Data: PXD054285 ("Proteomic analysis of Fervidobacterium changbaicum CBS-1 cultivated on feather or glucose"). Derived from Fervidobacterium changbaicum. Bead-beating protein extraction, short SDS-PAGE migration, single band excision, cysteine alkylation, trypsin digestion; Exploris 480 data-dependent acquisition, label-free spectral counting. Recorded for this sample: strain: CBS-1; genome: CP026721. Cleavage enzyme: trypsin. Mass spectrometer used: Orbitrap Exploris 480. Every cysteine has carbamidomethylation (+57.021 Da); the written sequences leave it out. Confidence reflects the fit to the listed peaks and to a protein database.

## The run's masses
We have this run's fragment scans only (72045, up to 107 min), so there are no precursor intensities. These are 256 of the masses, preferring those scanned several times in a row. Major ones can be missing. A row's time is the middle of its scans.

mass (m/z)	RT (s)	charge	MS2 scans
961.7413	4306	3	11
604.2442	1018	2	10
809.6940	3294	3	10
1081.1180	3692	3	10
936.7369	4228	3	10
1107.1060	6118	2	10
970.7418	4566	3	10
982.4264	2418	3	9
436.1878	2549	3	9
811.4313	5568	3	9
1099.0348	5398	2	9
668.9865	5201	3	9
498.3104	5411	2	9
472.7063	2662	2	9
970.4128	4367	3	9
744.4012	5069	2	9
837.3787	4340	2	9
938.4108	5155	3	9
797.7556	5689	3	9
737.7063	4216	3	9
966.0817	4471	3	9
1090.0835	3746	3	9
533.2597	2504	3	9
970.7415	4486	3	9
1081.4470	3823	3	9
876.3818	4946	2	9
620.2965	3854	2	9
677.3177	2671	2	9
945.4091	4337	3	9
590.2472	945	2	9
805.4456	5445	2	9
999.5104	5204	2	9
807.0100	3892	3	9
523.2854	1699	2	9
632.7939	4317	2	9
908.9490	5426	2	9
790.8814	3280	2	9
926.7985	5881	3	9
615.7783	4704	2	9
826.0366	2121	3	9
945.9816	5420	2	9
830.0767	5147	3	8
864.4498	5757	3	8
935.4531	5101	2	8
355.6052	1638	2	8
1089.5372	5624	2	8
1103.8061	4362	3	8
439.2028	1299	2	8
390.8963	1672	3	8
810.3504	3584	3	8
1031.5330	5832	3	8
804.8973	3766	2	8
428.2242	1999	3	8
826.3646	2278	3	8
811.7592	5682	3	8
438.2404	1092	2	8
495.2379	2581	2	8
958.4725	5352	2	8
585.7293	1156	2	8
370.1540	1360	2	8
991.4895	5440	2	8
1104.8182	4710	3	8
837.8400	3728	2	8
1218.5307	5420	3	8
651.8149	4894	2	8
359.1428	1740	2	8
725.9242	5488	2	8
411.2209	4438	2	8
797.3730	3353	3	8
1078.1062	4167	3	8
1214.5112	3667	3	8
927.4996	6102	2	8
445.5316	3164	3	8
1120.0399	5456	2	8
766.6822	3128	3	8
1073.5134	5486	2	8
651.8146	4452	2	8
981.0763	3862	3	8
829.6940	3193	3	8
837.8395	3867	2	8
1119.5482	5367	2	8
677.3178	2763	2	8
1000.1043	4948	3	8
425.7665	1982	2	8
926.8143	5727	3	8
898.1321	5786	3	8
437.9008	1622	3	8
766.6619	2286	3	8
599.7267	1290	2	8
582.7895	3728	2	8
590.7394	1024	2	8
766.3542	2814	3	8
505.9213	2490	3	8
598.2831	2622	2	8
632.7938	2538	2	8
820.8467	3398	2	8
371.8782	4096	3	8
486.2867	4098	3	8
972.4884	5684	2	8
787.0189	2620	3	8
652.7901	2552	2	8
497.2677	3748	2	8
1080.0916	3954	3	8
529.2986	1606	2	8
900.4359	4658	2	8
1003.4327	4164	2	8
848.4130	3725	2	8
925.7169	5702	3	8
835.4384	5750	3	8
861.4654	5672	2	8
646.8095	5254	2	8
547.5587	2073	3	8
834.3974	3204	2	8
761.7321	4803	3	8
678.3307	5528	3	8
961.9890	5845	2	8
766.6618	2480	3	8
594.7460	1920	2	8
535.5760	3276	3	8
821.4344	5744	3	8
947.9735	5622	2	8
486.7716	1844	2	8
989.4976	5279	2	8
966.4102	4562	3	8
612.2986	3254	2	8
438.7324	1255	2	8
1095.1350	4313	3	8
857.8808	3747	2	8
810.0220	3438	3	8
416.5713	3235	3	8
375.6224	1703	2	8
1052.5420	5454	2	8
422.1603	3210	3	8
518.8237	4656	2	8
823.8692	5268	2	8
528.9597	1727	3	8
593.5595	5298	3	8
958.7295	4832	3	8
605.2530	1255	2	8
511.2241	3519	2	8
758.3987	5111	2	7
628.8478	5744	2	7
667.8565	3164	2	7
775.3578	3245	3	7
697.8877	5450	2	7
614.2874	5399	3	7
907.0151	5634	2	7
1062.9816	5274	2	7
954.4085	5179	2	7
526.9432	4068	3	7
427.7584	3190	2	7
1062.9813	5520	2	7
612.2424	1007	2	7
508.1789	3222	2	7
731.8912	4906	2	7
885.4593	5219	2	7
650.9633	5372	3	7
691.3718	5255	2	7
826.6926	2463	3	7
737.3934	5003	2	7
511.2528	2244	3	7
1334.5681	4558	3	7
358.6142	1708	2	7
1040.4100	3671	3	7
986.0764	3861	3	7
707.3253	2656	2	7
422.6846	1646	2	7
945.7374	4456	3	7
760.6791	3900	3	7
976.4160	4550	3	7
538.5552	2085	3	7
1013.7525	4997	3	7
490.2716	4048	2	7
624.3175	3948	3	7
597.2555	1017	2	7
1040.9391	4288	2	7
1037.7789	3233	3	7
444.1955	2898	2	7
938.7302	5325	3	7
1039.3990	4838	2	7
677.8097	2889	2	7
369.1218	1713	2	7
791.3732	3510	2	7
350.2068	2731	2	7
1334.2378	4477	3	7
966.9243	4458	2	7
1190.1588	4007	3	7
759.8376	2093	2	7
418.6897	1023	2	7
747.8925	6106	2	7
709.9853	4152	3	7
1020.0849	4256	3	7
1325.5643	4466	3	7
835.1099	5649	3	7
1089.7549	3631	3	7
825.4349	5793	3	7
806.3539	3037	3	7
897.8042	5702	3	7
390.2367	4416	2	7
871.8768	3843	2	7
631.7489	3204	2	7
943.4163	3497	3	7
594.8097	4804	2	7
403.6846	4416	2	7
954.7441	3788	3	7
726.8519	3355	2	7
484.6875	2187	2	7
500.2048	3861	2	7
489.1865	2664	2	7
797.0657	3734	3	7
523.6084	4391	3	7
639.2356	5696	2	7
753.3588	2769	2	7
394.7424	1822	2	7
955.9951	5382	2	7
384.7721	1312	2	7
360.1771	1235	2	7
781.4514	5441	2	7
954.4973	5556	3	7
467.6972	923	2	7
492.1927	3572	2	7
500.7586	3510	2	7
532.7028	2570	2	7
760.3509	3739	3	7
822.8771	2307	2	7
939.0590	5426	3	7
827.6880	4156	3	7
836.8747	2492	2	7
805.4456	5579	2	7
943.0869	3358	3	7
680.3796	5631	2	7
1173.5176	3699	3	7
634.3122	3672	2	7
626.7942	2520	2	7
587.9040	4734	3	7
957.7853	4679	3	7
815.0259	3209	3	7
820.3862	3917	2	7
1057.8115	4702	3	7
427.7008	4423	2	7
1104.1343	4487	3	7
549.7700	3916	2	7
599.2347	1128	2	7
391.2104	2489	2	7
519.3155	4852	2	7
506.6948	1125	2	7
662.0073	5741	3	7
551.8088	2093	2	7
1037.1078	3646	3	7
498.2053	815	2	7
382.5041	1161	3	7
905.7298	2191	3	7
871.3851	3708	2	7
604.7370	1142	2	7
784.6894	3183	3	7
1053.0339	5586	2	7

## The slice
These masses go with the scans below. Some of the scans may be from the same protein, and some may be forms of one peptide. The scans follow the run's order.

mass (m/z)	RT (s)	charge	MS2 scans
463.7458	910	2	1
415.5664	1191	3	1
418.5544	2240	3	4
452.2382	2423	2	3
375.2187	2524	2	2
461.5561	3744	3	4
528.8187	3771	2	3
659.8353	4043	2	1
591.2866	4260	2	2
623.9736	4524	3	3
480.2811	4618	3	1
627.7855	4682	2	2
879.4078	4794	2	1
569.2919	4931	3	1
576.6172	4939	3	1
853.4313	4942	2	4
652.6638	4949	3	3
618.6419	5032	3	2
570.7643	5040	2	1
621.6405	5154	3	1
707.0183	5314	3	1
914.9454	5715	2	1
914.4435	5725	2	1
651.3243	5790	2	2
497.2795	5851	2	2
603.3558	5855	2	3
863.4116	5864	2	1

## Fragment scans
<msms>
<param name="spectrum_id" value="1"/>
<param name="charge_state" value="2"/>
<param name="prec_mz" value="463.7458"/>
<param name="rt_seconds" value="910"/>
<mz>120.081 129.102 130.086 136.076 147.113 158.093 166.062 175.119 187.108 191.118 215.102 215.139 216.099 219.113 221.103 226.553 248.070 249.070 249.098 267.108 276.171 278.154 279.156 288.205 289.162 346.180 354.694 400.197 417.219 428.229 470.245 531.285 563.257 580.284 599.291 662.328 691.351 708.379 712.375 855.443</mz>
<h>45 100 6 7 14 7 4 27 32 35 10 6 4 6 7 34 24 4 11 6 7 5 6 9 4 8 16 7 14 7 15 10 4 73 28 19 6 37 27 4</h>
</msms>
Ions assigned: immonium F 120.08, immonium Y 136.08, y(1)-NH3 158.09, y(1) 175.12, a(2) 191.12, b(2) 219.11, internal FK 276.17, y(2) 289.16, y(5)-NH3^2 346.18, y(5)^2 354.69, y(3)-NH3 400.20, y(3) 417.22, y(6)^2 428.23, y(4)-NH3 563.26, y(4) 580.28, y(5)-NH3 691.35, y(5) 708.38, y(6) 855.44
Rank 1: AFKYQNR [0.99]
Protein: ABC transporter substrate-binding protein (CBS1_05495, A0ABX5QRX1)

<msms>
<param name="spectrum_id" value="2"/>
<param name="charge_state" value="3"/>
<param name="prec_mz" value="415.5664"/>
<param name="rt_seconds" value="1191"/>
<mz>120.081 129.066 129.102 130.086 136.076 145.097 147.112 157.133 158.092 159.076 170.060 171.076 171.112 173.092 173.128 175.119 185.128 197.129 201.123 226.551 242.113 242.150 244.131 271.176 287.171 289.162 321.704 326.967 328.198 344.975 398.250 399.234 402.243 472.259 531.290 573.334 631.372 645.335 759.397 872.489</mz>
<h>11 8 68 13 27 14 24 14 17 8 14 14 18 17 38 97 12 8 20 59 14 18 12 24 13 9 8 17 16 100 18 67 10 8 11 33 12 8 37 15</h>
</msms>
Ions assigned: y(1)-H2O 129.10, y(1)-NH3 130.09, y(1) 147.11, a(2) 173.13, b(2) 201.12, internal ALG 242.15, y(5)^2 287.17, y(9)^2 472.26, y(5) 573.33, y(7) 759.40, y(8) 872.49
Rank 1: LSTALGEPNSKK [0.99]
Protein: ABC transporter substrate-binding protein (CBS1_05495, A0ABX5QRX1)

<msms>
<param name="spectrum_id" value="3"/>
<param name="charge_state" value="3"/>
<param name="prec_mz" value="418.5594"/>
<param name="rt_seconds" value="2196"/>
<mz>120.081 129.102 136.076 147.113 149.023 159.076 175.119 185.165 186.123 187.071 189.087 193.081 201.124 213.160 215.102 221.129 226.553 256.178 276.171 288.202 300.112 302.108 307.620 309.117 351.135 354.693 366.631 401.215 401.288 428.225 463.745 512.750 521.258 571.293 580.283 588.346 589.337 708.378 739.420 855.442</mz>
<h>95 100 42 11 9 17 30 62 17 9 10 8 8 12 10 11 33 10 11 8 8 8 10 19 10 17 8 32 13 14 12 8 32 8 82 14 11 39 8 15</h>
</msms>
Compared with scan 1, this peptide measures about 327.18 Da heavier. Recurring here: scan 1's y(1), y(4), y(5), y(5)^2, y(6) and y(6)^2.
Ions assigned: immonium F 120.08, immonium Y 136.08, internal DA-CO 159.08, y(1) 175.12, a(2) 185.17, internal DA 187.07, b(2) 213.16, internal VD 215.10, internal FK 276.17, y(5)^2 354.69, y(6)^2 428.23, y(7)^2 463.75, y(8)-NH3^2 512.75, y(8)^2 521.26, y(4) 580.28, y(5) 708.38, y(6) 855.44
Rank 1: LVDAFKYQNR [0.99]
Protein: ABC transporter substrate-binding protein (CBS1_05495, A0ABX5QRX1)

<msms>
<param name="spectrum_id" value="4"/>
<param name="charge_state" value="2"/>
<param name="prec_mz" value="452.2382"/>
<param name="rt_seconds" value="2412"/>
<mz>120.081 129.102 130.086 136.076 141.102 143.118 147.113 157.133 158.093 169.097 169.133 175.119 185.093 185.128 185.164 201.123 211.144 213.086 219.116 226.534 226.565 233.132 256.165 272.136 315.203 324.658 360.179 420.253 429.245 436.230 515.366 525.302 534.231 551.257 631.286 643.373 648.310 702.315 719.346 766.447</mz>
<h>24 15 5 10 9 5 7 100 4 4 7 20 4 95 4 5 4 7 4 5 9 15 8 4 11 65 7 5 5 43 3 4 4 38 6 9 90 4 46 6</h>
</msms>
Ions assigned: immonium F 120.08, internal AP-CO 141.10, a(2) 157.13, y(1)-NH3 158.09, internal AP 169.10, y(1) 175.12, internal PD-CO 185.09, b(2) 185.13, internal PD 213.09, b(3) 256.17, y(2)-NH3 272.14, y(5)^2 324.66, y(6)^2 360.18, y(3) 436.23, y(4)-NH3 534.23, y(4) 551.26, y(5)-NH3 631.29, y(5) 648.31, y(6)-NH3 702.32, y(6) 719.35
Rank 1: ALAPDFNR [0.99]
Protein: ABC transporter substrate-binding protein (CBS1_05495, A0ABX5QRX1)

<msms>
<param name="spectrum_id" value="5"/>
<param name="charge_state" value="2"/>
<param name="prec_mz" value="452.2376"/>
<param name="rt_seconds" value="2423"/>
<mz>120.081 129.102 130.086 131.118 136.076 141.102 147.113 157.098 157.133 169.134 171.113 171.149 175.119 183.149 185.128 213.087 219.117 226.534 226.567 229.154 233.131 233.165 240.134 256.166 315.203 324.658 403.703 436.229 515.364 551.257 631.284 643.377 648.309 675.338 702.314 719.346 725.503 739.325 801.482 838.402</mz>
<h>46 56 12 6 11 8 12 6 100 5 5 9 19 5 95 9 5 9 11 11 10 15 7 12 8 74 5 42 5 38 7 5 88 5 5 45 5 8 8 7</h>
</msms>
Same precursor as scan 4 and at about the same time. Recurring here: scan 4's b(2), b(3), y(1), y(3), y(4), y(5), y(5)^2 and y(6).
Ions assigned: immonium F 120.08, a(2) 157.13, y(1) 175.12, b(2) 185.13, internal PD 213.09, b(3) 256.17, y(5)^2 324.66, y(3) 436.23, y(4) 551.26, y(5)-NH3 631.28, y(5) 648.31, y(6)-NH3 702.31, y(6) 719.35
Rank 1: ALAPDFNR [0.99]
Protein: ABC transporter substrate-binding protein (CBS1_05495, A0ABX5QRX1)

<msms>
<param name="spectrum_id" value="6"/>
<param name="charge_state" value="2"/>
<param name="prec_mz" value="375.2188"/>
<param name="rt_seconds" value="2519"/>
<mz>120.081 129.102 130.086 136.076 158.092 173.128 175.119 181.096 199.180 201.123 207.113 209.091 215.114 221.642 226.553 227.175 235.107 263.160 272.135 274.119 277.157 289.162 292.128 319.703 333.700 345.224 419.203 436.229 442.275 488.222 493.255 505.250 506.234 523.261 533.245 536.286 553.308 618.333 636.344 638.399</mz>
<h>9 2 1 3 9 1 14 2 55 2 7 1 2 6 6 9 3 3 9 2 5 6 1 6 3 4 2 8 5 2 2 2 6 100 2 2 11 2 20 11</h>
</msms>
Ions assigned: immonium F 120.08, y(1)-NH3 158.09, internal IS-CO 173.13, y(1) 175.12, a(2) 199.18, internal IS 201.12, internal SF-CO 207.11, y(2)-NH3 215.11, b(2) 227.18, internal SF 235.11, y(3)-NH3 272.14, internal SFG-H2O 274.12, y(3) 289.16, internal SFG 292.13, y(4)-NH3 419.20, y(4) 436.23, y(5)-H2O 505.25, y(5)-NH3 506.23, y(5) 523.26, y(6)-H2O 618.33, y(6) 636.34
Rank 1: IISFGGR [0.99]
Protein: ABC transporter substrate-binding protein (CBS1_05495, A0ABX5QRX1)

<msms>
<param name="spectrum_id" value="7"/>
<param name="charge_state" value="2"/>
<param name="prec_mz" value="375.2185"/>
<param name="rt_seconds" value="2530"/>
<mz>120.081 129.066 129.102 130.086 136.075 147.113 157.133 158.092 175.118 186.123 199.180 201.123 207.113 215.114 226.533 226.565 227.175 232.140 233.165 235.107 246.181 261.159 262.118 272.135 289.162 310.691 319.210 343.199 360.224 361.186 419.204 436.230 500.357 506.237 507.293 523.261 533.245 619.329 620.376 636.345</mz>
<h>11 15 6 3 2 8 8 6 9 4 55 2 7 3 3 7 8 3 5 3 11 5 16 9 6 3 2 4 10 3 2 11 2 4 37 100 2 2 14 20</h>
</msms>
The same precursor as scan 6 and at about the same time. Shared peaks include that scan's b(2), y(1), y(3), y(4), y(5) and y(6).
Ions assigned: immonium F 120.08, y(1)-NH3 158.09, y(1) 175.12, a(2) 199.18, internal IS 201.12, internal SF-CO 207.11, y(2)-NH3 215.11, b(2) 227.18, y(2) 232.14, internal SF 235.11, internal FGG 262.12, y(3)-NH3 272.14, y(3) 289.16, y(4)-NH3 419.20, y(4) 436.23, y(5)-NH3 506.24, y(5) 523.26, y(6) 636.35
Rank 1: IISFGGR [0.99]
Protein: ABC transporter substrate-binding protein (CBS1_05495, A0ABX5QRX1)

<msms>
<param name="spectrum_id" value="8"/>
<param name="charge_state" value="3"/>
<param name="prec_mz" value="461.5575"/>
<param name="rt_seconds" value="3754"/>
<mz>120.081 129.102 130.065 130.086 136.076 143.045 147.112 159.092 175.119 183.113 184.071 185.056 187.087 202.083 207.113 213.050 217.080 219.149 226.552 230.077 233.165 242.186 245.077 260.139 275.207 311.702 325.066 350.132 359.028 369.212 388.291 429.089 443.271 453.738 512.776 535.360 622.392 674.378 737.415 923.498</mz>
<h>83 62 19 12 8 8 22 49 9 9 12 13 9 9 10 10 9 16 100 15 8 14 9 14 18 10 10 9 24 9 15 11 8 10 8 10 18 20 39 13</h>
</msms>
Ions assigned: immonium F 120.08, y(1)-H2O 129.10, y(1)-NH3 130.09, y(1) 147.11, immonium W 159.09, a(2) 202.08, b(2)-NH3 213.05, internal DE-CO 217.08, b(2) 230.08, internal LK 242.19, internal DE 245.08, y(2) 275.21, y(5)^2 311.70, internal DSF 350.13, y(6)^2 369.21, y(3) 388.29, y(7)-NH3^2 453.74, y(8)^2 512.78, y(4) 535.36, y(5) 622.39, y(6) 737.42, y(7) 923.50
Rank 1: NDETWDSFLKK [0.99]
Protein: ABC transporter substrate-binding protein (CBS1_05495, A0ABX5QRX1)

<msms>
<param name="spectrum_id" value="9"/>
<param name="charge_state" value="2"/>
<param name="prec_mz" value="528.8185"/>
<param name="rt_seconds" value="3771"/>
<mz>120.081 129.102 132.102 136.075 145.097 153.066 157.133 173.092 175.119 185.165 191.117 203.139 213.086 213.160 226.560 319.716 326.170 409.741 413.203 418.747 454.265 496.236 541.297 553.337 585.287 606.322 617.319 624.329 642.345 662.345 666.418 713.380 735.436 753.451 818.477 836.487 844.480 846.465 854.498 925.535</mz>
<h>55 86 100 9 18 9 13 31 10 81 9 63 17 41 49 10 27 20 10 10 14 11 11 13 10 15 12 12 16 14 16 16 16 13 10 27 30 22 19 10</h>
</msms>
Ions assigned: y(1) 132.10, internal TA-CO 145.10, internal TA 173.09, a(2) 185.17, y(2) 203.14, internal PD 213.09, b(2) 213.16, internal PDL 326.17, internal PDLS 413.20, b(8)-H2O^2 418.75, b(9)-H2O^2 454.27, b(5) 553.34, internal PDLSTA 585.29, b(6) 666.42, b(7)-H2O 735.44, b(7) 753.45, b(8)-H2O 836.49, y(8) 844.48, b(8) 854.50, b(9) 925.54
Rank 1: LVKPDLSTAL [0.99]
Protein: ABC transporter substrate-binding protein (CBS1_05495, A0ABX5QRX1)

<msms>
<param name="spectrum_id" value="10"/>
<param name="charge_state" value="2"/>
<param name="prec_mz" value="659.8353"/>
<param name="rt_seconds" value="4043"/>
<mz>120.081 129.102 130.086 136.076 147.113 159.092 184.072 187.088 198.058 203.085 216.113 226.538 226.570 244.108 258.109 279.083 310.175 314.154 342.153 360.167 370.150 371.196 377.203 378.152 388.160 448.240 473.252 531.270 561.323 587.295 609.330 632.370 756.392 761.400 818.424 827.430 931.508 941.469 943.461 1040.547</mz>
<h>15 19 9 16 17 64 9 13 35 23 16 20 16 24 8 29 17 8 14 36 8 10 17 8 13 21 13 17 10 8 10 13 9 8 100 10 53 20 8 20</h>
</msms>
Ions assigned: y(1)-H2O 129.10, y(1)-NH3 130.09, y(1) 147.11, immonium W 159.09, b(3)-H2O 184.07, internal GW-CO 216.11, internal GW 244.11, internal GEA 258.11, a(4) 360.17, b(4)-H2O 370.15, y(3) 377.20, b(4) 388.16, y(4) 448.24, y(5) 561.32, y(7) 761.40, y(8) 818.42, y(9) 931.51
Rank 1: GSGWLGEAIATEK [0.99]
Protein: ABC transporter substrate-binding protein (CBS1_05495, A0ABX5QRX1)

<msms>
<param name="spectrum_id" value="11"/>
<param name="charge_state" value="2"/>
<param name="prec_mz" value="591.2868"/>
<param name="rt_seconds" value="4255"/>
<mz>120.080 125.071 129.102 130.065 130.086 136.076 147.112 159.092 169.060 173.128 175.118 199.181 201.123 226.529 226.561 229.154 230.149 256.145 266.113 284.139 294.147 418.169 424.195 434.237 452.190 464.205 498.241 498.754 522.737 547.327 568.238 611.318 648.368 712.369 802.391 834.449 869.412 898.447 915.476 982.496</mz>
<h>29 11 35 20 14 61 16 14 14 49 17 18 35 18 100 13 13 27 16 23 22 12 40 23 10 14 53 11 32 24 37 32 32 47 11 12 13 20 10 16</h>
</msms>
Ions assigned: immonium F 120.08, y(1)-H2O 129.10, y(1)-NH3 130.09, y(1) 147.11, immonium W 159.09, b(2)-H2O 169.06, y(2)-CH4SO 230.15, b(3)-H2O 266.11, y(2) 294.15, y(4)-CH4SO 434.24, b(4)-H2O 452.19, y(4) 498.24, y(5)-CH4SO 547.33, y(5) 611.32, y(6)-CH4SO 648.37, y(6) 712.37, y(7)-CH4SO 834.45, y(7) 898.45
Rank 1: EGPWTIGFM[Oxidation]K [0.99]
Protein: ABC transporter substrate-binding protein (CBS1_05495, A0ABX5QRX1)

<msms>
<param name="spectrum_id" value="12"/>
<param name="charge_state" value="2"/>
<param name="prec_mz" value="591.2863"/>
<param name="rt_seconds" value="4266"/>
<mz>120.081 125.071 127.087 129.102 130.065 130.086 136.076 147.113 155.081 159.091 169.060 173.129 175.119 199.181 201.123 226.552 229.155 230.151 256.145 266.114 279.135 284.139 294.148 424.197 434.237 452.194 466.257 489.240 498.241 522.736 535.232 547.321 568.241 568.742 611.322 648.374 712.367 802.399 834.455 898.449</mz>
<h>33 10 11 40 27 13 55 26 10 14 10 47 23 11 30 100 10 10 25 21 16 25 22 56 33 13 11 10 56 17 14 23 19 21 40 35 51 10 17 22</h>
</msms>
Same precursor as scan 11 and at about the same time. The peaks in common include scan 11's y(1), y(2), y(4), y(5), y(6) and y(7).
Ions assigned: immonium F 120.08, y(1)-H2O 129.10, y(1)-NH3 130.09, y(1) 147.11, immonium W 159.09, b(2)-H2O 169.06, y(2)-CH4SO 230.15, b(3)-H2O 266.11, y(2) 294.15, y(4)-CH4SO 434.24, b(4)-H2O 452.19, y(4) 498.24, y(5)-CH4SO 547.32, y(5) 611.32, y(6)-CH4SO 648.37, y(6) 712.37, y(7)-CH4SO 834.46, y(7) 898.45
Rank 1: EGPWTIGFM[Oxidation]K [0.99]
Protein: ABC transporter substrate-binding protein (CBS1_05495, A0ABX5QRX1)

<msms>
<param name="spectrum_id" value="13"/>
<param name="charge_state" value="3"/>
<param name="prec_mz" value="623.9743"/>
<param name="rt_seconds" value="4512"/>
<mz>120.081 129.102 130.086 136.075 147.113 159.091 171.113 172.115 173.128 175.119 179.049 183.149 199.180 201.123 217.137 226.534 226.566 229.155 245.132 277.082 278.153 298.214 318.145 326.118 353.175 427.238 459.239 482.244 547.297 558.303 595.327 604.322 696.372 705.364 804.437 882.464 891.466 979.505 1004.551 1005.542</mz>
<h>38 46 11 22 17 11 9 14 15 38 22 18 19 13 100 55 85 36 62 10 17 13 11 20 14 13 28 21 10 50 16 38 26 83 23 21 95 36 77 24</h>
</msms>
Ions assigned: immonium F 120.08, y(1)-H2O 129.10, y(1)-NH3 130.09, y(1) 147.11, immonium W 159.09, y(2) 278.15, b(6)^2 353.18, b(4) 459.24, y(4) 482.24, b(5) 558.30, y(5) 595.33, y(6) 696.37, y(8) 979.51
Rank 1: KCAVVM[Oxidation]EGPWTIGFMK [0.99]
Protein: ABC transporter substrate-binding protein (CBS1_05495, A0ABX5QRX1)

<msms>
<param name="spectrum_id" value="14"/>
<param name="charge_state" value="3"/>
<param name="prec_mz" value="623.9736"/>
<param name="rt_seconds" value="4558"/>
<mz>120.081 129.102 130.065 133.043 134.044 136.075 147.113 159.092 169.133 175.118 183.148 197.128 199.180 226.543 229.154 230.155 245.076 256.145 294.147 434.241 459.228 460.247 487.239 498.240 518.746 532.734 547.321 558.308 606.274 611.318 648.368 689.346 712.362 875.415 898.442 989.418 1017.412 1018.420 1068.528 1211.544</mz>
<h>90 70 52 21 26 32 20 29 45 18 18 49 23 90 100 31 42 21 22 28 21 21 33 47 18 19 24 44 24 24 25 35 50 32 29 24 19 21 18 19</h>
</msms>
Compared with scan 11, this peptide measures about 688.34 Da heavier. Shared peaks include that scan's y(1), y(2), y(4), y(5), y(6) and y(7).
Ions assigned: immonium F 120.08, y(1)-H2O 129.10, immonium C(cam) 133.04, y(1) 147.11, immonium W 159.09, y(2) 294.15, y(4)-CH4SO 434.24, internal VVME 459.23, y(4) 498.24, y(5)-CH4SO 547.32, b(5) 558.31, y(5) 611.32, y(6)-CH4SO 648.37, b(6) 689.35, y(6) 712.36, b(8) 875.42, y(7) 898.44
Rank 1: KCAVVMEGPWTIGFM[Oxidation]K [0.99]
Protein: ABC transporter substrate-binding protein (CBS1_05495, A0ABX5QRX1)

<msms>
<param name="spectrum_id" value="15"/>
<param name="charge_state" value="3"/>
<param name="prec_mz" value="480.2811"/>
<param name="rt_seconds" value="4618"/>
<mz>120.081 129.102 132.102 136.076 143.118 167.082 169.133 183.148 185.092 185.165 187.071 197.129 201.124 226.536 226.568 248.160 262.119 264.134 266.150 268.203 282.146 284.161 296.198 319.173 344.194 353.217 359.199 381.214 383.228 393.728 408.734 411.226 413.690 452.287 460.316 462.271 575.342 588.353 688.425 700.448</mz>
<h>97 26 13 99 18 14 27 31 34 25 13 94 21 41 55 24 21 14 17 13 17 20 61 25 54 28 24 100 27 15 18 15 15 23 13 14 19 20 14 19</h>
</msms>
Ions assigned: immonium F 120.08, y(1)-H2O 129.10, immonium Y 136.08, y(2) 248.16, b(3)-NH3 296.20, y(4) 460.32, y(5) 575.34, b(5) 588.35, y(6) 688.43
Rank 1: KAIQFYIDLVTK [0.45] / KALQFYIDLVTK [0.45]
Protein: ABC transporter substrate-binding protein (CBS1_05495, A0ABX5QRX1)

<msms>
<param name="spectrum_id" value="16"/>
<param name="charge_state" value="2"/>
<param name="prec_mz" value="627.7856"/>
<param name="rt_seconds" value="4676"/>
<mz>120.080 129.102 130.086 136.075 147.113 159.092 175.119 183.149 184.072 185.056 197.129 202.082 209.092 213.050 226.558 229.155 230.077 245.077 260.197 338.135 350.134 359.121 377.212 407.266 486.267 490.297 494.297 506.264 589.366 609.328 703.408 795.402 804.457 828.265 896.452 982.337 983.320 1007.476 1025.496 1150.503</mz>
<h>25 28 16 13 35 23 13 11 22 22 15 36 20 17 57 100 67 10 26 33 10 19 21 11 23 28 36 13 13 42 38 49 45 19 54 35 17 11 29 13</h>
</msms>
Relative to scan 8, the neutral mass is about 128.09 Da lighter. The peaks in common include that scan's b(2) and y(1). Shifted by that mass: that scan's y(3) to 260.20 (y(2) here), y(4) to 407.27 (y(3) here), y(5) to 494.30 (y(4) here), y(6) to 609.33 (y(5) here), y(7) to 795.40 (y(6) here).
Ions assigned: immonium F 120.08, y(1)-H2O 129.10, y(1)-NH3 130.09, y(1) 147.11, immonium W 159.09, a(2) 202.08, b(2)-NH3 213.05, b(2) 230.08, internal DE 245.08, y(2) 260.20, internal DSF 350.13, b(3) 359.12, y(3) 407.27, y(4) 494.30, y(5) 609.33, y(6) 795.40, y(7) 896.45, y(8)-H2O 1007.48, y(8) 1025.50
Rank 1: NDETWDSFLK [0.99]
Protein: ABC transporter substrate-binding protein (CBS1_05495, A0ABX5QRX1)

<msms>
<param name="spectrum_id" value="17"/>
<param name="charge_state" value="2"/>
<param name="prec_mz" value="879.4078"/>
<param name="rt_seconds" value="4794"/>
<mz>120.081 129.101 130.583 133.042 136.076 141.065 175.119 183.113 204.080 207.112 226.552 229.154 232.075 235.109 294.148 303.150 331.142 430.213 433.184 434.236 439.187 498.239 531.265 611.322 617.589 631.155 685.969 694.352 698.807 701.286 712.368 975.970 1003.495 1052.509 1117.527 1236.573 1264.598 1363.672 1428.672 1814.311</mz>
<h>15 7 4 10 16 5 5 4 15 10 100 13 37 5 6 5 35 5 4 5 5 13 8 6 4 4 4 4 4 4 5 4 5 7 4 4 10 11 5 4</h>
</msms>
Against scan 14, this peptide measures about 112.10 Da lighter. Recurring here: scan 14's y(2), y(4), y(5) and y(6).
Ions assigned: immonium F 120.08, y(1)-H2O 129.10, a(1) 133.04, a(2) 204.08, b(2) 232.08, y(2) 294.15, a(3) 303.15, b(3) 331.14, b(4) 430.21, y(4)-CH4SO 434.24, y(4) 498.24, y(5) 611.32, y(6)-H2O 694.35, y(6) 712.37, y(9) 1052.51, y(11)-CH4SO 1264.60, y(12)-CH4SO 1363.67
Rank 1: CAVVM[Oxidation]EGPWTIGFM[Oxidation]K [0.99]
Protein: ABC transporter substrate-binding protein (CBS1_05495, A0ABX5QRX1)

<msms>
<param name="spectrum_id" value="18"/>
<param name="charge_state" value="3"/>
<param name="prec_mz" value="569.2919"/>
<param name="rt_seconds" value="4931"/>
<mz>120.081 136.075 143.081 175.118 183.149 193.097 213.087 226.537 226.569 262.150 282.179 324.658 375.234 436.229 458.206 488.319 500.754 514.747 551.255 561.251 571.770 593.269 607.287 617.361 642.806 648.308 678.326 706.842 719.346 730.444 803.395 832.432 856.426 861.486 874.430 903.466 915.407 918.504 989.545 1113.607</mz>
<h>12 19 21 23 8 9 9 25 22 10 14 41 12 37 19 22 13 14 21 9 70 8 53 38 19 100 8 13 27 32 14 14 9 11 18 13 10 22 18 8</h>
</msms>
Against scan 4, the neutral mass is about 802.39 Da heavier. The peaks in common include that scan's y(1), y(3), y(4), y(5), y(5)^2 and y(6).
Ions assigned: immonium F 120.08, immonium Y 136.08, b(2) 143.08, y(1) 175.12, internal PD 213.09, internal PLA 282.18, y(5)^2 324.66, y(3) 436.23, y(4) 551.26, y(5) 648.31, y(6) 719.35, b(8) 803.40, y(7) 832.43, b(9)-H2O 856.43, b(9) 874.43, y(8) 903.47, y(10) 1113.61
Rank 1: AAGYETPLALAPDFNR [0.99]
Protein: ABC transporter substrate-binding protein (CBS1_05495, A0ABX5QRX1)

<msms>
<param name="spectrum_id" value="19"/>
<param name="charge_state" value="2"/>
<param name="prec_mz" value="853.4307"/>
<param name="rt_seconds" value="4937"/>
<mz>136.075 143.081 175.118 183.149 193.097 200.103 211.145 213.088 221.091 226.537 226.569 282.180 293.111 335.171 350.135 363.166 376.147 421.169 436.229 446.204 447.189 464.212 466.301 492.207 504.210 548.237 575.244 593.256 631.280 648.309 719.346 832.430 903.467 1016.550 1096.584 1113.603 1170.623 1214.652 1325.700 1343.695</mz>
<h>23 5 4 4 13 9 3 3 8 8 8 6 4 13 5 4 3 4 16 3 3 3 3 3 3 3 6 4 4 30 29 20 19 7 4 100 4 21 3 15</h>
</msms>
The same neutral mass as scan 18, at another charge and at about the same time. The peaks in common include scan 18's b(2), y(1), y(3), y(5), y(6), y(7), y(8) and y(10).
Ions assigned: immonium Y 136.08, b(2) 143.08, y(1) 175.12, internal PL-CO 183.15, internal GY-CO 193.10, b(3) 200.10, internal PL 211.15, internal PD 213.09, internal GY 221.09, internal PLA 282.18, internal YE 293.11, a(4) 335.17, internal GYE 350.14, b(4) 363.17, internal AGYE 421.17, y(3) 436.23, a(5) 464.21, internal PLALA 466.30, b(5) 492.21, b(6)-H2O 575.24, b(6) 593.26, y(5)-NH3 631.28, y(5) 648.31, y(6) 719.35, y(7) 832.43, y(8) 903.47, y(9) 1016.55, y(10)-NH3 1096.58, y(10) 1113.60, y(11) 1214.65, y(12) 1343.70
Rank 1: AAGYETPLALAPDFNR [0.99]
Protein: ABC transporter substrate-binding protein (CBS1_05495, A0ABX5QRX1)

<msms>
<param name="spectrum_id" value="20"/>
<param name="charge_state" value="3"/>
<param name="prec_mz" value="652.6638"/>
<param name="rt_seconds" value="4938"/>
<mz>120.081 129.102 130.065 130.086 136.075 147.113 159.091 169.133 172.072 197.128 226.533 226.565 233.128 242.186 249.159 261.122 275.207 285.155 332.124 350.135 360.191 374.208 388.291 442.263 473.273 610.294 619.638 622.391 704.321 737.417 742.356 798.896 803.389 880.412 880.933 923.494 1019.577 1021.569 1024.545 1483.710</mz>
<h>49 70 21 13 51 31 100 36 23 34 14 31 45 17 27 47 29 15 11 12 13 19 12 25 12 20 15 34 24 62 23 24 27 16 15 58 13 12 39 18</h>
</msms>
Compared with scan 8, this peptide measures about 573.32 Da heavier. The peaks in common include scan 8's y(1), y(2), y(3), y(5), y(6) and y(7). Moved by the same mass: that scan's b(2) to 803.39 (b(7) here).
Ions assigned: immonium F 120.08, y(1)-H2O 129.10, y(1)-NH3 130.09, immonium Y 136.08, y(1) 147.11, immonium W 159.09, a(2) 169.13, b(2) 197.13, internal PY-CO 233.13, internal LK 242.19, internal PY 261.12, y(2) 275.21, internal DSF-H2O 332.12, internal DSF 350.14, b(3) 360.19, internal PYL 374.21, y(3) 388.29, b(4) 473.27, y(15)^3 619.64, y(5) 622.39, internal PYLTND 704.32, y(6) 737.42, y(12)^2 742.36, y(13)^2 798.90, b(7) 803.39, y(7) 923.49, y(8) 1024.55, y(12) 1483.71
Rank 1: VPYLTNDETWDSFLKK [0.99]
Protein: ABC transporter substrate-binding protein (CBS1_05495, A0ABX5QRX1)

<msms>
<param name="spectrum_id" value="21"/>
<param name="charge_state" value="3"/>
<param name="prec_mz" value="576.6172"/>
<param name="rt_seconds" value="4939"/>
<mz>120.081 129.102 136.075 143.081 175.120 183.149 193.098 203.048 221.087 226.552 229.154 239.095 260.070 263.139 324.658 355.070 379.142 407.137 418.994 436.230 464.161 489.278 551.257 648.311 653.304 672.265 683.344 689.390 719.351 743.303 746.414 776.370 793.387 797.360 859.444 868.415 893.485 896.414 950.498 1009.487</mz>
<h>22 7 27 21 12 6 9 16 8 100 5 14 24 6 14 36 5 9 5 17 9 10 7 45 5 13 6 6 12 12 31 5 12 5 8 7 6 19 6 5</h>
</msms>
Compared with scan 18, the neutral mass is about 21.98 Da heavier. Recurring here: scan 18's b(2), y(1), y(3), y(4), y(5), y(5)^2 and y(6). Shifted by that mass: scan 18's b(9) to 896.41.
Ions assigned: immonium F 120.08, immonium Y 136.08, b(2) 143.08, y(1) 175.12, y(5)^2 324.66, y(3) 436.23, y(4) 551.26, y(5) 648.31, y(12)^2 683.34, y(6) 719.35, y(14)^2 793.39, a(9) 868.42, b(9) 896.41, b(10) 1009.49
Rank 1: AAGYETPLALAPDFNR and a sodium ion in place of a proton (+21.982 Da), position not fixed by the fragments [0.90]
Protein: ABC transporter substrate-binding protein (CBS1_05495, A0ABX5QRX1)

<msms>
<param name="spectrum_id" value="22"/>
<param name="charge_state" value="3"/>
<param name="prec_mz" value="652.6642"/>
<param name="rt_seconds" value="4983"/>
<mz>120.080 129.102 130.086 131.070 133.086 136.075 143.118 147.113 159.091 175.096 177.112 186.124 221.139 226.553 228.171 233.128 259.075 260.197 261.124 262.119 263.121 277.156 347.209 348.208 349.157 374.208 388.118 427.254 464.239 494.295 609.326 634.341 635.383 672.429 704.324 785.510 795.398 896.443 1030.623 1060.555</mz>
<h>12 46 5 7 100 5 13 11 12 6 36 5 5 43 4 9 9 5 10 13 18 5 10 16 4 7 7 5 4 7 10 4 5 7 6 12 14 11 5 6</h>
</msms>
Against scan 16, this peptide measures about 701.41 Da heavier. The peaks in common include scan 16's y(1), y(2), y(4), y(5), y(6) and y(7).
Ions assigned: immonium F 120.08, y(1)-H2O 129.10, y(1)-NH3 130.09, immonium Y 136.08, y(1) 147.11, immonium W 159.09, b(2) 228.17, y(2) 260.20, y(4) 494.30, y(5) 609.33, y(6) 795.40, y(7) 896.44
Rank 1: KVPYLTNDETWDSFLK [0.90]
Protein: ABC transporter substrate-binding protein (CBS1_05495, A0ABX5QRX1)

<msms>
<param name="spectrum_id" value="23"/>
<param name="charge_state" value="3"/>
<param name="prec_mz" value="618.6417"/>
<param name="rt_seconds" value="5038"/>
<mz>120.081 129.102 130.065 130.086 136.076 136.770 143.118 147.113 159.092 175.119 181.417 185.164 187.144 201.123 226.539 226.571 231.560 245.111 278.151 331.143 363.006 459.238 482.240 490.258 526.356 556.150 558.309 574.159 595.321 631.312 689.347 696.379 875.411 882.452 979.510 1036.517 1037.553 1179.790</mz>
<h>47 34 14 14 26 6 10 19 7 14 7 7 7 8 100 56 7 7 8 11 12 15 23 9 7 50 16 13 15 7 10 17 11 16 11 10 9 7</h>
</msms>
Against scan 14, the neutral mass is about 16.00 Da lighter. Shared peaks include scan 14's b(5), b(6), b(8) and y(1). Shifted by that mass: scan 14's y(2) to 278.15, y(4) to 482.24, y(5) to 595.32, y(6) to 696.38, y(7) to 882.45.
Ions assigned: immonium F 120.08, y(1)-H2O 129.10, y(1)-NH3 130.09, y(1) 147.11, immonium W 159.09, y(2) 278.15, internal CAV 331.14, b(4) 459.24, y(4) 482.24, y(8)^2 490.26, b(5) 558.31, y(5) 595.32, b(6) 689.35, y(6) 696.38, b(8) 875.41, y(7) 882.45, y(8) 979.51, y(9) 1036.52
Rank 1: KCAVVMEGPWTIGFMK [0.99]
Protein: ABC transporter substrate-binding protein (CBS1_05495, A0ABX5QRX1)

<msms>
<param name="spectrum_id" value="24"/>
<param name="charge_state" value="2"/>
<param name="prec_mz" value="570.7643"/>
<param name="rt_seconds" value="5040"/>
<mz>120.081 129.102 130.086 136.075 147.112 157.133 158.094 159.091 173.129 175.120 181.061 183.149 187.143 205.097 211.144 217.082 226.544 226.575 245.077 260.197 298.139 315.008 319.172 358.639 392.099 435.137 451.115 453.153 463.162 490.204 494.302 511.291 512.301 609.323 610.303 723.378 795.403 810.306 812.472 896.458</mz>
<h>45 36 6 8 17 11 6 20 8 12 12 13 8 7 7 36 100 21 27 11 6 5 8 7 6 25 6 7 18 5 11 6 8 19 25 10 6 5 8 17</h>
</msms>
Compared with scan 16, the neutral mass is about 114.04 Da lighter. The peaks in common include that scan's y(1), y(2), y(4), y(5), y(6) and y(7). Shifted by that mass: that scan's b(3) to 245.08 (b(2) here).
Ions assigned: immonium F 120.08, y(1)-H2O 129.10, y(1)-NH3 130.09, y(1) 147.11, immonium W 159.09, a(2) 217.08, b(2) 245.08, y(2) 260.20, y(4) 494.30, y(5) 609.32, y(6) 795.40, y(7) 896.46
Rank 1: DETWDSFLK [0.99]
Protein: ABC transporter substrate-binding protein (CBS1_05495, A0ABX5QRX1)

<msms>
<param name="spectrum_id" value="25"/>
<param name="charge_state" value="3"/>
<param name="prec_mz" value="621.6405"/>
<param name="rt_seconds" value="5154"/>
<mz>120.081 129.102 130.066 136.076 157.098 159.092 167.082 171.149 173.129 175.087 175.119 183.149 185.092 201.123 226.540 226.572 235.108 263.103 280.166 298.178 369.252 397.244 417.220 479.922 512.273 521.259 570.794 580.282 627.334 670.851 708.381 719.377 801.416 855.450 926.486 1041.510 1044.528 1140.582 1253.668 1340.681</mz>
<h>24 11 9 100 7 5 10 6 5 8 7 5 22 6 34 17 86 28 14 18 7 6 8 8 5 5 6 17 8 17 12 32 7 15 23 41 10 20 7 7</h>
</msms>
Against scan 3, the neutral mass is about 609.24 Da heavier. Recurring here: scan 3's y(1), y(4), y(5), y(6) and y(8)^2.
Ions assigned: immonium F 120.08, immonium Y 136.08, internal PS-CO 157.10, internal PS-H2O 167.08, internal SL-CO 173.13, y(1) 175.12, internal PS 185.09, internal SL 201.12, a(2) 235.11, b(2) 263.10, internal PSL-H2O 280.17, internal PSL 298.18, internal PSLV 397.24, y(3) 417.22, y(12)^3 479.92, internal PSLVD 512.27, y(8)^2 521.26, y(9)^2 570.79, y(4) 580.28, y(10)^2 627.33, y(11)^2 670.85, y(5) 708.38, y(12)^2 719.38, y(6) 855.45, y(7) 926.49, y(8) 1041.51, y(9) 1140.58, y(10) 1253.67
Rank 1: DFYPSLVDAFKYQNR [0.99]
Protein: ABC transporter substrate-binding protein (CBS1_05495, A0ABX5QRX1)

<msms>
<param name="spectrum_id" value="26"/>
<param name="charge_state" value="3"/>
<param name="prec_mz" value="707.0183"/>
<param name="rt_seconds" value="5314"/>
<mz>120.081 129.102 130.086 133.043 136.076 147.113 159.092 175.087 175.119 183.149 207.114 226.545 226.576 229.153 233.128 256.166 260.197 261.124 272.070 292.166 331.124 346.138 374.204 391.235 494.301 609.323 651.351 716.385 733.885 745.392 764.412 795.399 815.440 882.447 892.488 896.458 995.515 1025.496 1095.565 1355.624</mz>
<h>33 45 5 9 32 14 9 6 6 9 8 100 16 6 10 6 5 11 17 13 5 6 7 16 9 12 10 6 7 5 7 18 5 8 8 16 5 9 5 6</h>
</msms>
Against scan 22, the neutral mass is about 163.06 Da heavier. Shared peaks include scan 22's y(1), y(2), y(4), y(5), y(6) and y(7). Shifted by that mass: scan 22's b(2) to 391.24 (b(3) here).
Ions assigned: immonium F 120.08, y(1)-H2O 129.10, y(1)-NH3 130.09, immonium Y 136.08, y(1) 147.11, immonium W 159.09, internal PY-CO 233.13, y(2) 260.20, internal PY 261.12, b(2) 292.17, internal TND 331.12, b(3)-NH3 374.20, b(3) 391.24, y(4) 494.30, y(5) 609.32, b(5) 651.35, y(6) 795.40, y(7) 896.46, y(8) 1025.50, y(11) 1355.62
Rank 1: YKVPYLTNDETWDSFLK [0.99]
Protein: ABC transporter substrate-binding protein (CBS1_05495, A0ABX5QRX1)

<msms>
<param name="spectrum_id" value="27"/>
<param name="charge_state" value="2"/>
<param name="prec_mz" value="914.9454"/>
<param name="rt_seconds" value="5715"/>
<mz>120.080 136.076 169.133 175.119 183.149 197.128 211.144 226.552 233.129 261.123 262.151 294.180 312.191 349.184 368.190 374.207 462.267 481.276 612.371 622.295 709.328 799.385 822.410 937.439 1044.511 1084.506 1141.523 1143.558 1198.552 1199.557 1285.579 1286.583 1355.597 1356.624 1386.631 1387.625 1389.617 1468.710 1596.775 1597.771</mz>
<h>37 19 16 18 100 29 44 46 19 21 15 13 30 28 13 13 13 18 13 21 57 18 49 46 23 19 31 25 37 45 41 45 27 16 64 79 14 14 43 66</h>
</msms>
Ions assigned: immonium F 120.08, immonium Y 136.08, a(2) 169.13, b(2) 197.13, y(11) 1355.60, y(12) 1468.71
Rank 1: VPYLTNDETWDSFLK with an M+1 precursor [0.60] / something unlisted [0.40]
Protein: ABC transporter substrate-binding protein (CBS1_05495, A0ABX5QRX1), if the peptide is right

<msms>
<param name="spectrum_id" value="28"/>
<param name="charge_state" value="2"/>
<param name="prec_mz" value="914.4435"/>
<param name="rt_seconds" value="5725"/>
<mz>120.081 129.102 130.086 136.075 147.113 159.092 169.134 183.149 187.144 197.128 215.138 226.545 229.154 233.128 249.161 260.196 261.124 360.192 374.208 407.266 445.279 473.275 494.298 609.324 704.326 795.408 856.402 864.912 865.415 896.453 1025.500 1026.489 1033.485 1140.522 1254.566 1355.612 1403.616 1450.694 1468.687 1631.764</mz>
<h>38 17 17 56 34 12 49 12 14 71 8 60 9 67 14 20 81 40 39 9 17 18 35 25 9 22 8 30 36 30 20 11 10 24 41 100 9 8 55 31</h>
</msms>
Compared with scan 20, this peptide measures about 128.10 Da lighter. The peaks in common include scan 20's b(2), b(3), b(4) and y(1). Moved by the same mass: that scan's y(3) to 260.20 (y(2) here), y(5) to 494.30 (y(4) here), y(6) to 609.32 (y(5) here), y(7) to 795.41 (y(6) here), y(8) to 896.45 (y(7) here).
Ions assigned: immonium F 120.08, y(1)-H2O 129.10, y(1)-NH3 130.09, immonium Y 136.08, y(1) 147.11, immonium W 159.09, a(2) 169.13, internal LT-CO 187.14, b(2) 197.13, internal LT 215.14, internal PY-CO 233.13, y(2) 260.20, internal PY 261.12, b(3) 360.19, internal PYL 374.21, y(3) 407.27, a(4) 445.28, b(4) 473.28, y(4) 494.30, y(5) 609.32, internal PYLTND 704.33, y(6) 795.41, y(14)-NH3^2 856.40, y(14)^2 864.91, y(14)^2 isotope 865.42, y(7) 896.45, y(8) 1025.50, b(9) 1033.49, y(9) 1140.52, y(10) 1254.57, y(11) 1355.61, b(12)-H2O 1403.62, y(12)-H2O 1450.69, y(12) 1468.69, y(13) 1631.76
Rank 1: VPYLTNDETWDSFLK [0.99]
Protein: ABC transporter substrate-binding protein (CBS1_05495, A0ABX5QRX1)

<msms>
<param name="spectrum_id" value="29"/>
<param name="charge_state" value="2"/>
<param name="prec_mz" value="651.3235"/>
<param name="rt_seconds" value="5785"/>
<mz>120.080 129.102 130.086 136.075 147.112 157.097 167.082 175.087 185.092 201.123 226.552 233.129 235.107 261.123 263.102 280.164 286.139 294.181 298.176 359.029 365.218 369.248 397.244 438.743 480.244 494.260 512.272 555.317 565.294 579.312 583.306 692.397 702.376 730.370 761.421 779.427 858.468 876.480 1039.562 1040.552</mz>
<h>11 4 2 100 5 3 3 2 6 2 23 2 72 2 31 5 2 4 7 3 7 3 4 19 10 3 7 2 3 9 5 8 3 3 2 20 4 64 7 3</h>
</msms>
Compared with scan 25, this peptide measures about 561.27 Da lighter. Recurring here: scan 25's b(2). Moved by the same mass: that scan's y(5) to 147.11 (y(1) here), y(6) to 294.18 (y(2) here), y(7) to 365.22 (y(3) here), y(8) to 480.24 (y(4) here), y(9) to 579.31 (y(5) here).
Ions assigned: immonium F 120.08, y(1)-H2O 129.10, y(1)-NH3 130.09, immonium Y 136.08, y(1) 147.11, internal PS-CO 157.10, internal PS-H2O 167.08, internal PS 185.09, internal SL 201.12, internal YP-CO 233.13, a(2) 235.11, internal YP 261.12, b(2) 263.10, internal PSL-H2O 280.16, internal VDA 286.14, y(2) 294.18, internal PSL 298.18, y(3) 365.22, internal PSLV 397.24, y(8)^2 438.74, y(4) 480.24, internal PSLVD 512.27, y(5) 579.31, internal PSLVDA 583.31, y(6) 692.40, y(7)-H2O 761.42, y(7) 779.43, y(8)-H2O 858.47, y(8) 876.48
Rank 1: DFYPSLVDAFK [0.99]
Protein: ABC transporter substrate-binding protein (CBS1_05495, A0ABX5QRX1)

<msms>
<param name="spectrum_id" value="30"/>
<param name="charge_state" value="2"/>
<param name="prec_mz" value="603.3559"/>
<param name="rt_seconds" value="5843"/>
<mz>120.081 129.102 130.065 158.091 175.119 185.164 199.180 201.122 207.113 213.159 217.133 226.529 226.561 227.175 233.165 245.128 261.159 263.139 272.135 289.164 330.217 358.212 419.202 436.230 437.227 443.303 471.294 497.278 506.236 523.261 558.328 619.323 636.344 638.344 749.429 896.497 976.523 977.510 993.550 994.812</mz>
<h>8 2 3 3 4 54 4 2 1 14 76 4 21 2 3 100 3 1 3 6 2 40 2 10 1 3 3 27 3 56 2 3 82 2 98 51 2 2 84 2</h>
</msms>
Compared with scan 6, this peptide measures about 456.27 Da heavier. Recurring here: that scan's y(1), y(3), y(4), y(5) and y(6).
Ions assigned: immonium F 120.08, y(1)-NH3 158.09, y(1) 175.12, a(2) 185.16, internal II-CO 199.18, internal IS 201.12, b(2) 213.16, internal PF-CO 217.13, internal II 227.18, internal FI-CO 233.17, internal PF 245.13, internal FI 261.16, y(3)-NH3 272.14, y(3) 289.16, internal IPF 358.21, y(4)-NH3 419.20, y(4) 436.23, internal IPFI 471.29, y(9)^2 497.28, y(5)-NH3 506.24, y(5) 523.26, internal PFIIS 558.33, y(6)-NH3 619.32, y(6) 636.34, y(7) 749.43, y(8) 896.50, y(9)-NH3 976.52, y(9) 993.55
Rank 1: VIPFIISFGGR [0.99]
Protein: ABC transporter substrate-binding protein (CBS1_05495, A0ABX5QRX1)

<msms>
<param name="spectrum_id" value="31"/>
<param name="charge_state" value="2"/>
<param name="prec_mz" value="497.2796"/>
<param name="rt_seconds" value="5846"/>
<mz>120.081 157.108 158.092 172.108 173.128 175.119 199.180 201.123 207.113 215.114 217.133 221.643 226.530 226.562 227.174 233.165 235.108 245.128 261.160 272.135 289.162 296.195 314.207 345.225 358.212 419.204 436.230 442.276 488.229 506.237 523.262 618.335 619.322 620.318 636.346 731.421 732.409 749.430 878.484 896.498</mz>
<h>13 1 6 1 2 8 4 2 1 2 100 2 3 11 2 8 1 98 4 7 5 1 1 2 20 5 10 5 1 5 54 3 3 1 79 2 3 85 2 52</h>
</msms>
Against scan 30, this peptide measures about 212.15 Da lighter. Recurring here: that scan's y(1), y(3), y(4), y(5), y(6), y(7) and y(8).
Ions assigned: immonium F 120.08, y(1)-H2O 157.11, y(1)-NH3 158.09, internal IS-CO 173.13, y(1) 175.12, internal II-CO 199.18, internal IS 201.12, internal SF-CO 207.11, y(2)-NH3 215.11, a(2) 217.13, internal II 227.17, internal FI-CO 233.17, internal SF 235.11, b(2) 245.13, internal FI 261.16, y(3)-NH3 272.14, y(3) 289.16, internal IIS-H2O 296.20, internal IIS 314.21, b(3) 358.21, y(4)-NH3 419.20, y(4) 436.23, y(5)-NH3 506.24, y(5) 523.26, y(6)-H2O 618.34, y(6)-NH3 619.32, y(6) 636.35, y(7)-H2O 731.42, y(7)-NH3 732.41, y(7) 749.43, y(8)-H2O 878.48, y(8) 896.50
Rank 1: PFIISFGGR [0.99]
Protein: ABC transporter substrate-binding protein (CBS1_05495, A0ABX5QRX1)

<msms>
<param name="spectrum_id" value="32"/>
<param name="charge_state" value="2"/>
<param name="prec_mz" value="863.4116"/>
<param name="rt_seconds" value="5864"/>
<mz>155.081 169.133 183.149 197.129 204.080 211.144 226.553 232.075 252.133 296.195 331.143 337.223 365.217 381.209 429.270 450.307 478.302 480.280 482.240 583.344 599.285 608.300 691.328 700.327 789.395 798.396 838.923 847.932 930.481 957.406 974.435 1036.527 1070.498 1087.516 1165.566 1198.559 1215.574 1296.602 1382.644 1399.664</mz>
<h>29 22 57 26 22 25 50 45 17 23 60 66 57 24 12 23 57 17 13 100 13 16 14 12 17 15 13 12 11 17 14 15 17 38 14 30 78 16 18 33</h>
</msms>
Compared with scan 23, the neutral mass is about 128.09 Da lighter. The peaks in common include that scan's y(4) and y(9). Moved by the same mass: scan 23's b(4) to 331.14 (b(3) here).
Ions assigned: a(2) 204.08, b(2) 232.08, b(3) 331.14, y(4) 482.24, y(9) 1036.53, y(10) 1165.57, y(11) 1296.60
Rank 1: CAVVMEGPWTIGFMK [0.90]
Protein: ABC transporter substrate-binding protein (CBS1_05495, A0ABX5QRX1)

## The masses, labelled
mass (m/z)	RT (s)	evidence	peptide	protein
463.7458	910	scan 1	AFKYQNR	ABC transporter substrate-binding protein (A0ABX5QRX1)
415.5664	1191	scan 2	LSTALGEPNSKK	ABC transporter substrate-binding protein (A0ABX5QRX1)
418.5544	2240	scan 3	LVDAFKYQNR	ABC transporter substrate-binding protein (A0ABX5QRX1)
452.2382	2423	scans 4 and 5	ALAPDFNR	ABC transporter substrate-binding protein (A0ABX5QRX1)
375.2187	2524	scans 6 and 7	IISFGGR	ABC transporter substrate-binding protein (A0ABX5QRX1)
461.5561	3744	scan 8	NDETWDSFLKK	ABC transporter substrate-binding protein (A0ABX5QRX1)
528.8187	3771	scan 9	LVKPDLSTAL	ABC transporter substrate-binding protein (A0ABX5QRX1)
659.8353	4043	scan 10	GSGWLGEAIATEK	ABC transporter substrate-binding protein (A0ABX5QRX1)
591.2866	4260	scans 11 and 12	EGPWTIGFM[Oxidation]K	ABC transporter substrate-binding protein (A0ABX5QRX1)
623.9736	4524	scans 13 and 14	KCAVVMEGPWTIGFM[Oxidation]K	ABC transporter substrate-binding protein (A0ABX5QRX1)
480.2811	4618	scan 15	KAIQFYIDLVTK (I or L uncertain)	ABC transporter substrate-binding protein (A0ABX5QRX1)
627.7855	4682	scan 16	NDETWDSFLK	ABC transporter substrate-binding protein (A0ABX5QRX1)
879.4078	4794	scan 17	CAVVM[Oxidation]EGPWTIGFM[Oxidation]K	ABC transporter substrate-binding protein (A0ABX5QRX1)
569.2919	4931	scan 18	AAGYETPLALAPDFNR	ABC transporter substrate-binding protein (A0ABX5QRX1)
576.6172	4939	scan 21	AAGYETPLALAPDFNR with a sodium ion in place of a proton (+21.982 Da) (unlocalised)	ABC transporter substrate-binding protein (A0ABX5QRX1)
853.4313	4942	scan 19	AAGYETPLALAPDFNR	ABC transporter substrate-binding protein (A0ABX5QRX1)
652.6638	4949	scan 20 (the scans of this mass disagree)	VPYLTNDETWDSFLKK	ABC transporter substrate-binding protein (A0ABX5QRX1)
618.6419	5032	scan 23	KCAVVMEGPWTIGFMK	ABC transporter substrate-binding protein (A0ABX5QRX1)
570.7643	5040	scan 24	DETWDSFLK	ABC transporter substrate-binding protein (A0ABX5QRX1)
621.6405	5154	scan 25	DFYPSLVDAFKYQNR	ABC transporter substrate-binding protein (A0ABX5QRX1)
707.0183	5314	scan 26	YKVPYLTNDETWDSFLK	ABC transporter substrate-binding protein (A0ABX5QRX1)
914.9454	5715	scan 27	VPYLTNDETWDSFLK with an M+1 precursor (uncertain)	ABC transporter substrate-binding protein (A0ABX5QRX1), if the peptide is right
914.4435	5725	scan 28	VPYLTNDETWDSFLK	ABC transporter substrate-binding protein (A0ABX5QRX1)
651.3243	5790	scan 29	DFYPSLVDAFK	ABC transporter substrate-binding protein (A0ABX5QRX1)
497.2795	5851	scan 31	PFIISFGGR	ABC transporter substrate-binding protein (A0ABX5QRX1)
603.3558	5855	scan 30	VIPFIISFGGR	ABC transporter substrate-binding protein (A0ABX5QRX1)
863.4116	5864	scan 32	CAVVMEGPWTIGFMK	ABC transporter substrate-binding protein (A0ABX5QRX1)

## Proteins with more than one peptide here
- Scans 1, 2, 3, 4, 5, 6, 7, 8, 9, 10, 11, 12, 13, 14, 15, 16, 17, 18, 19, 20, 21, 22, 23, 24, 25, 26, 28, 29, 30, 31 and 32: 23 peptides of ABC transporter substrate-binding protein (CBS1_05495, A0ABX5QRX1). These scans cover residues 115-129, 152-169, 175-229 and 240-267 of its 406 residues. Scan 27 may belong here too.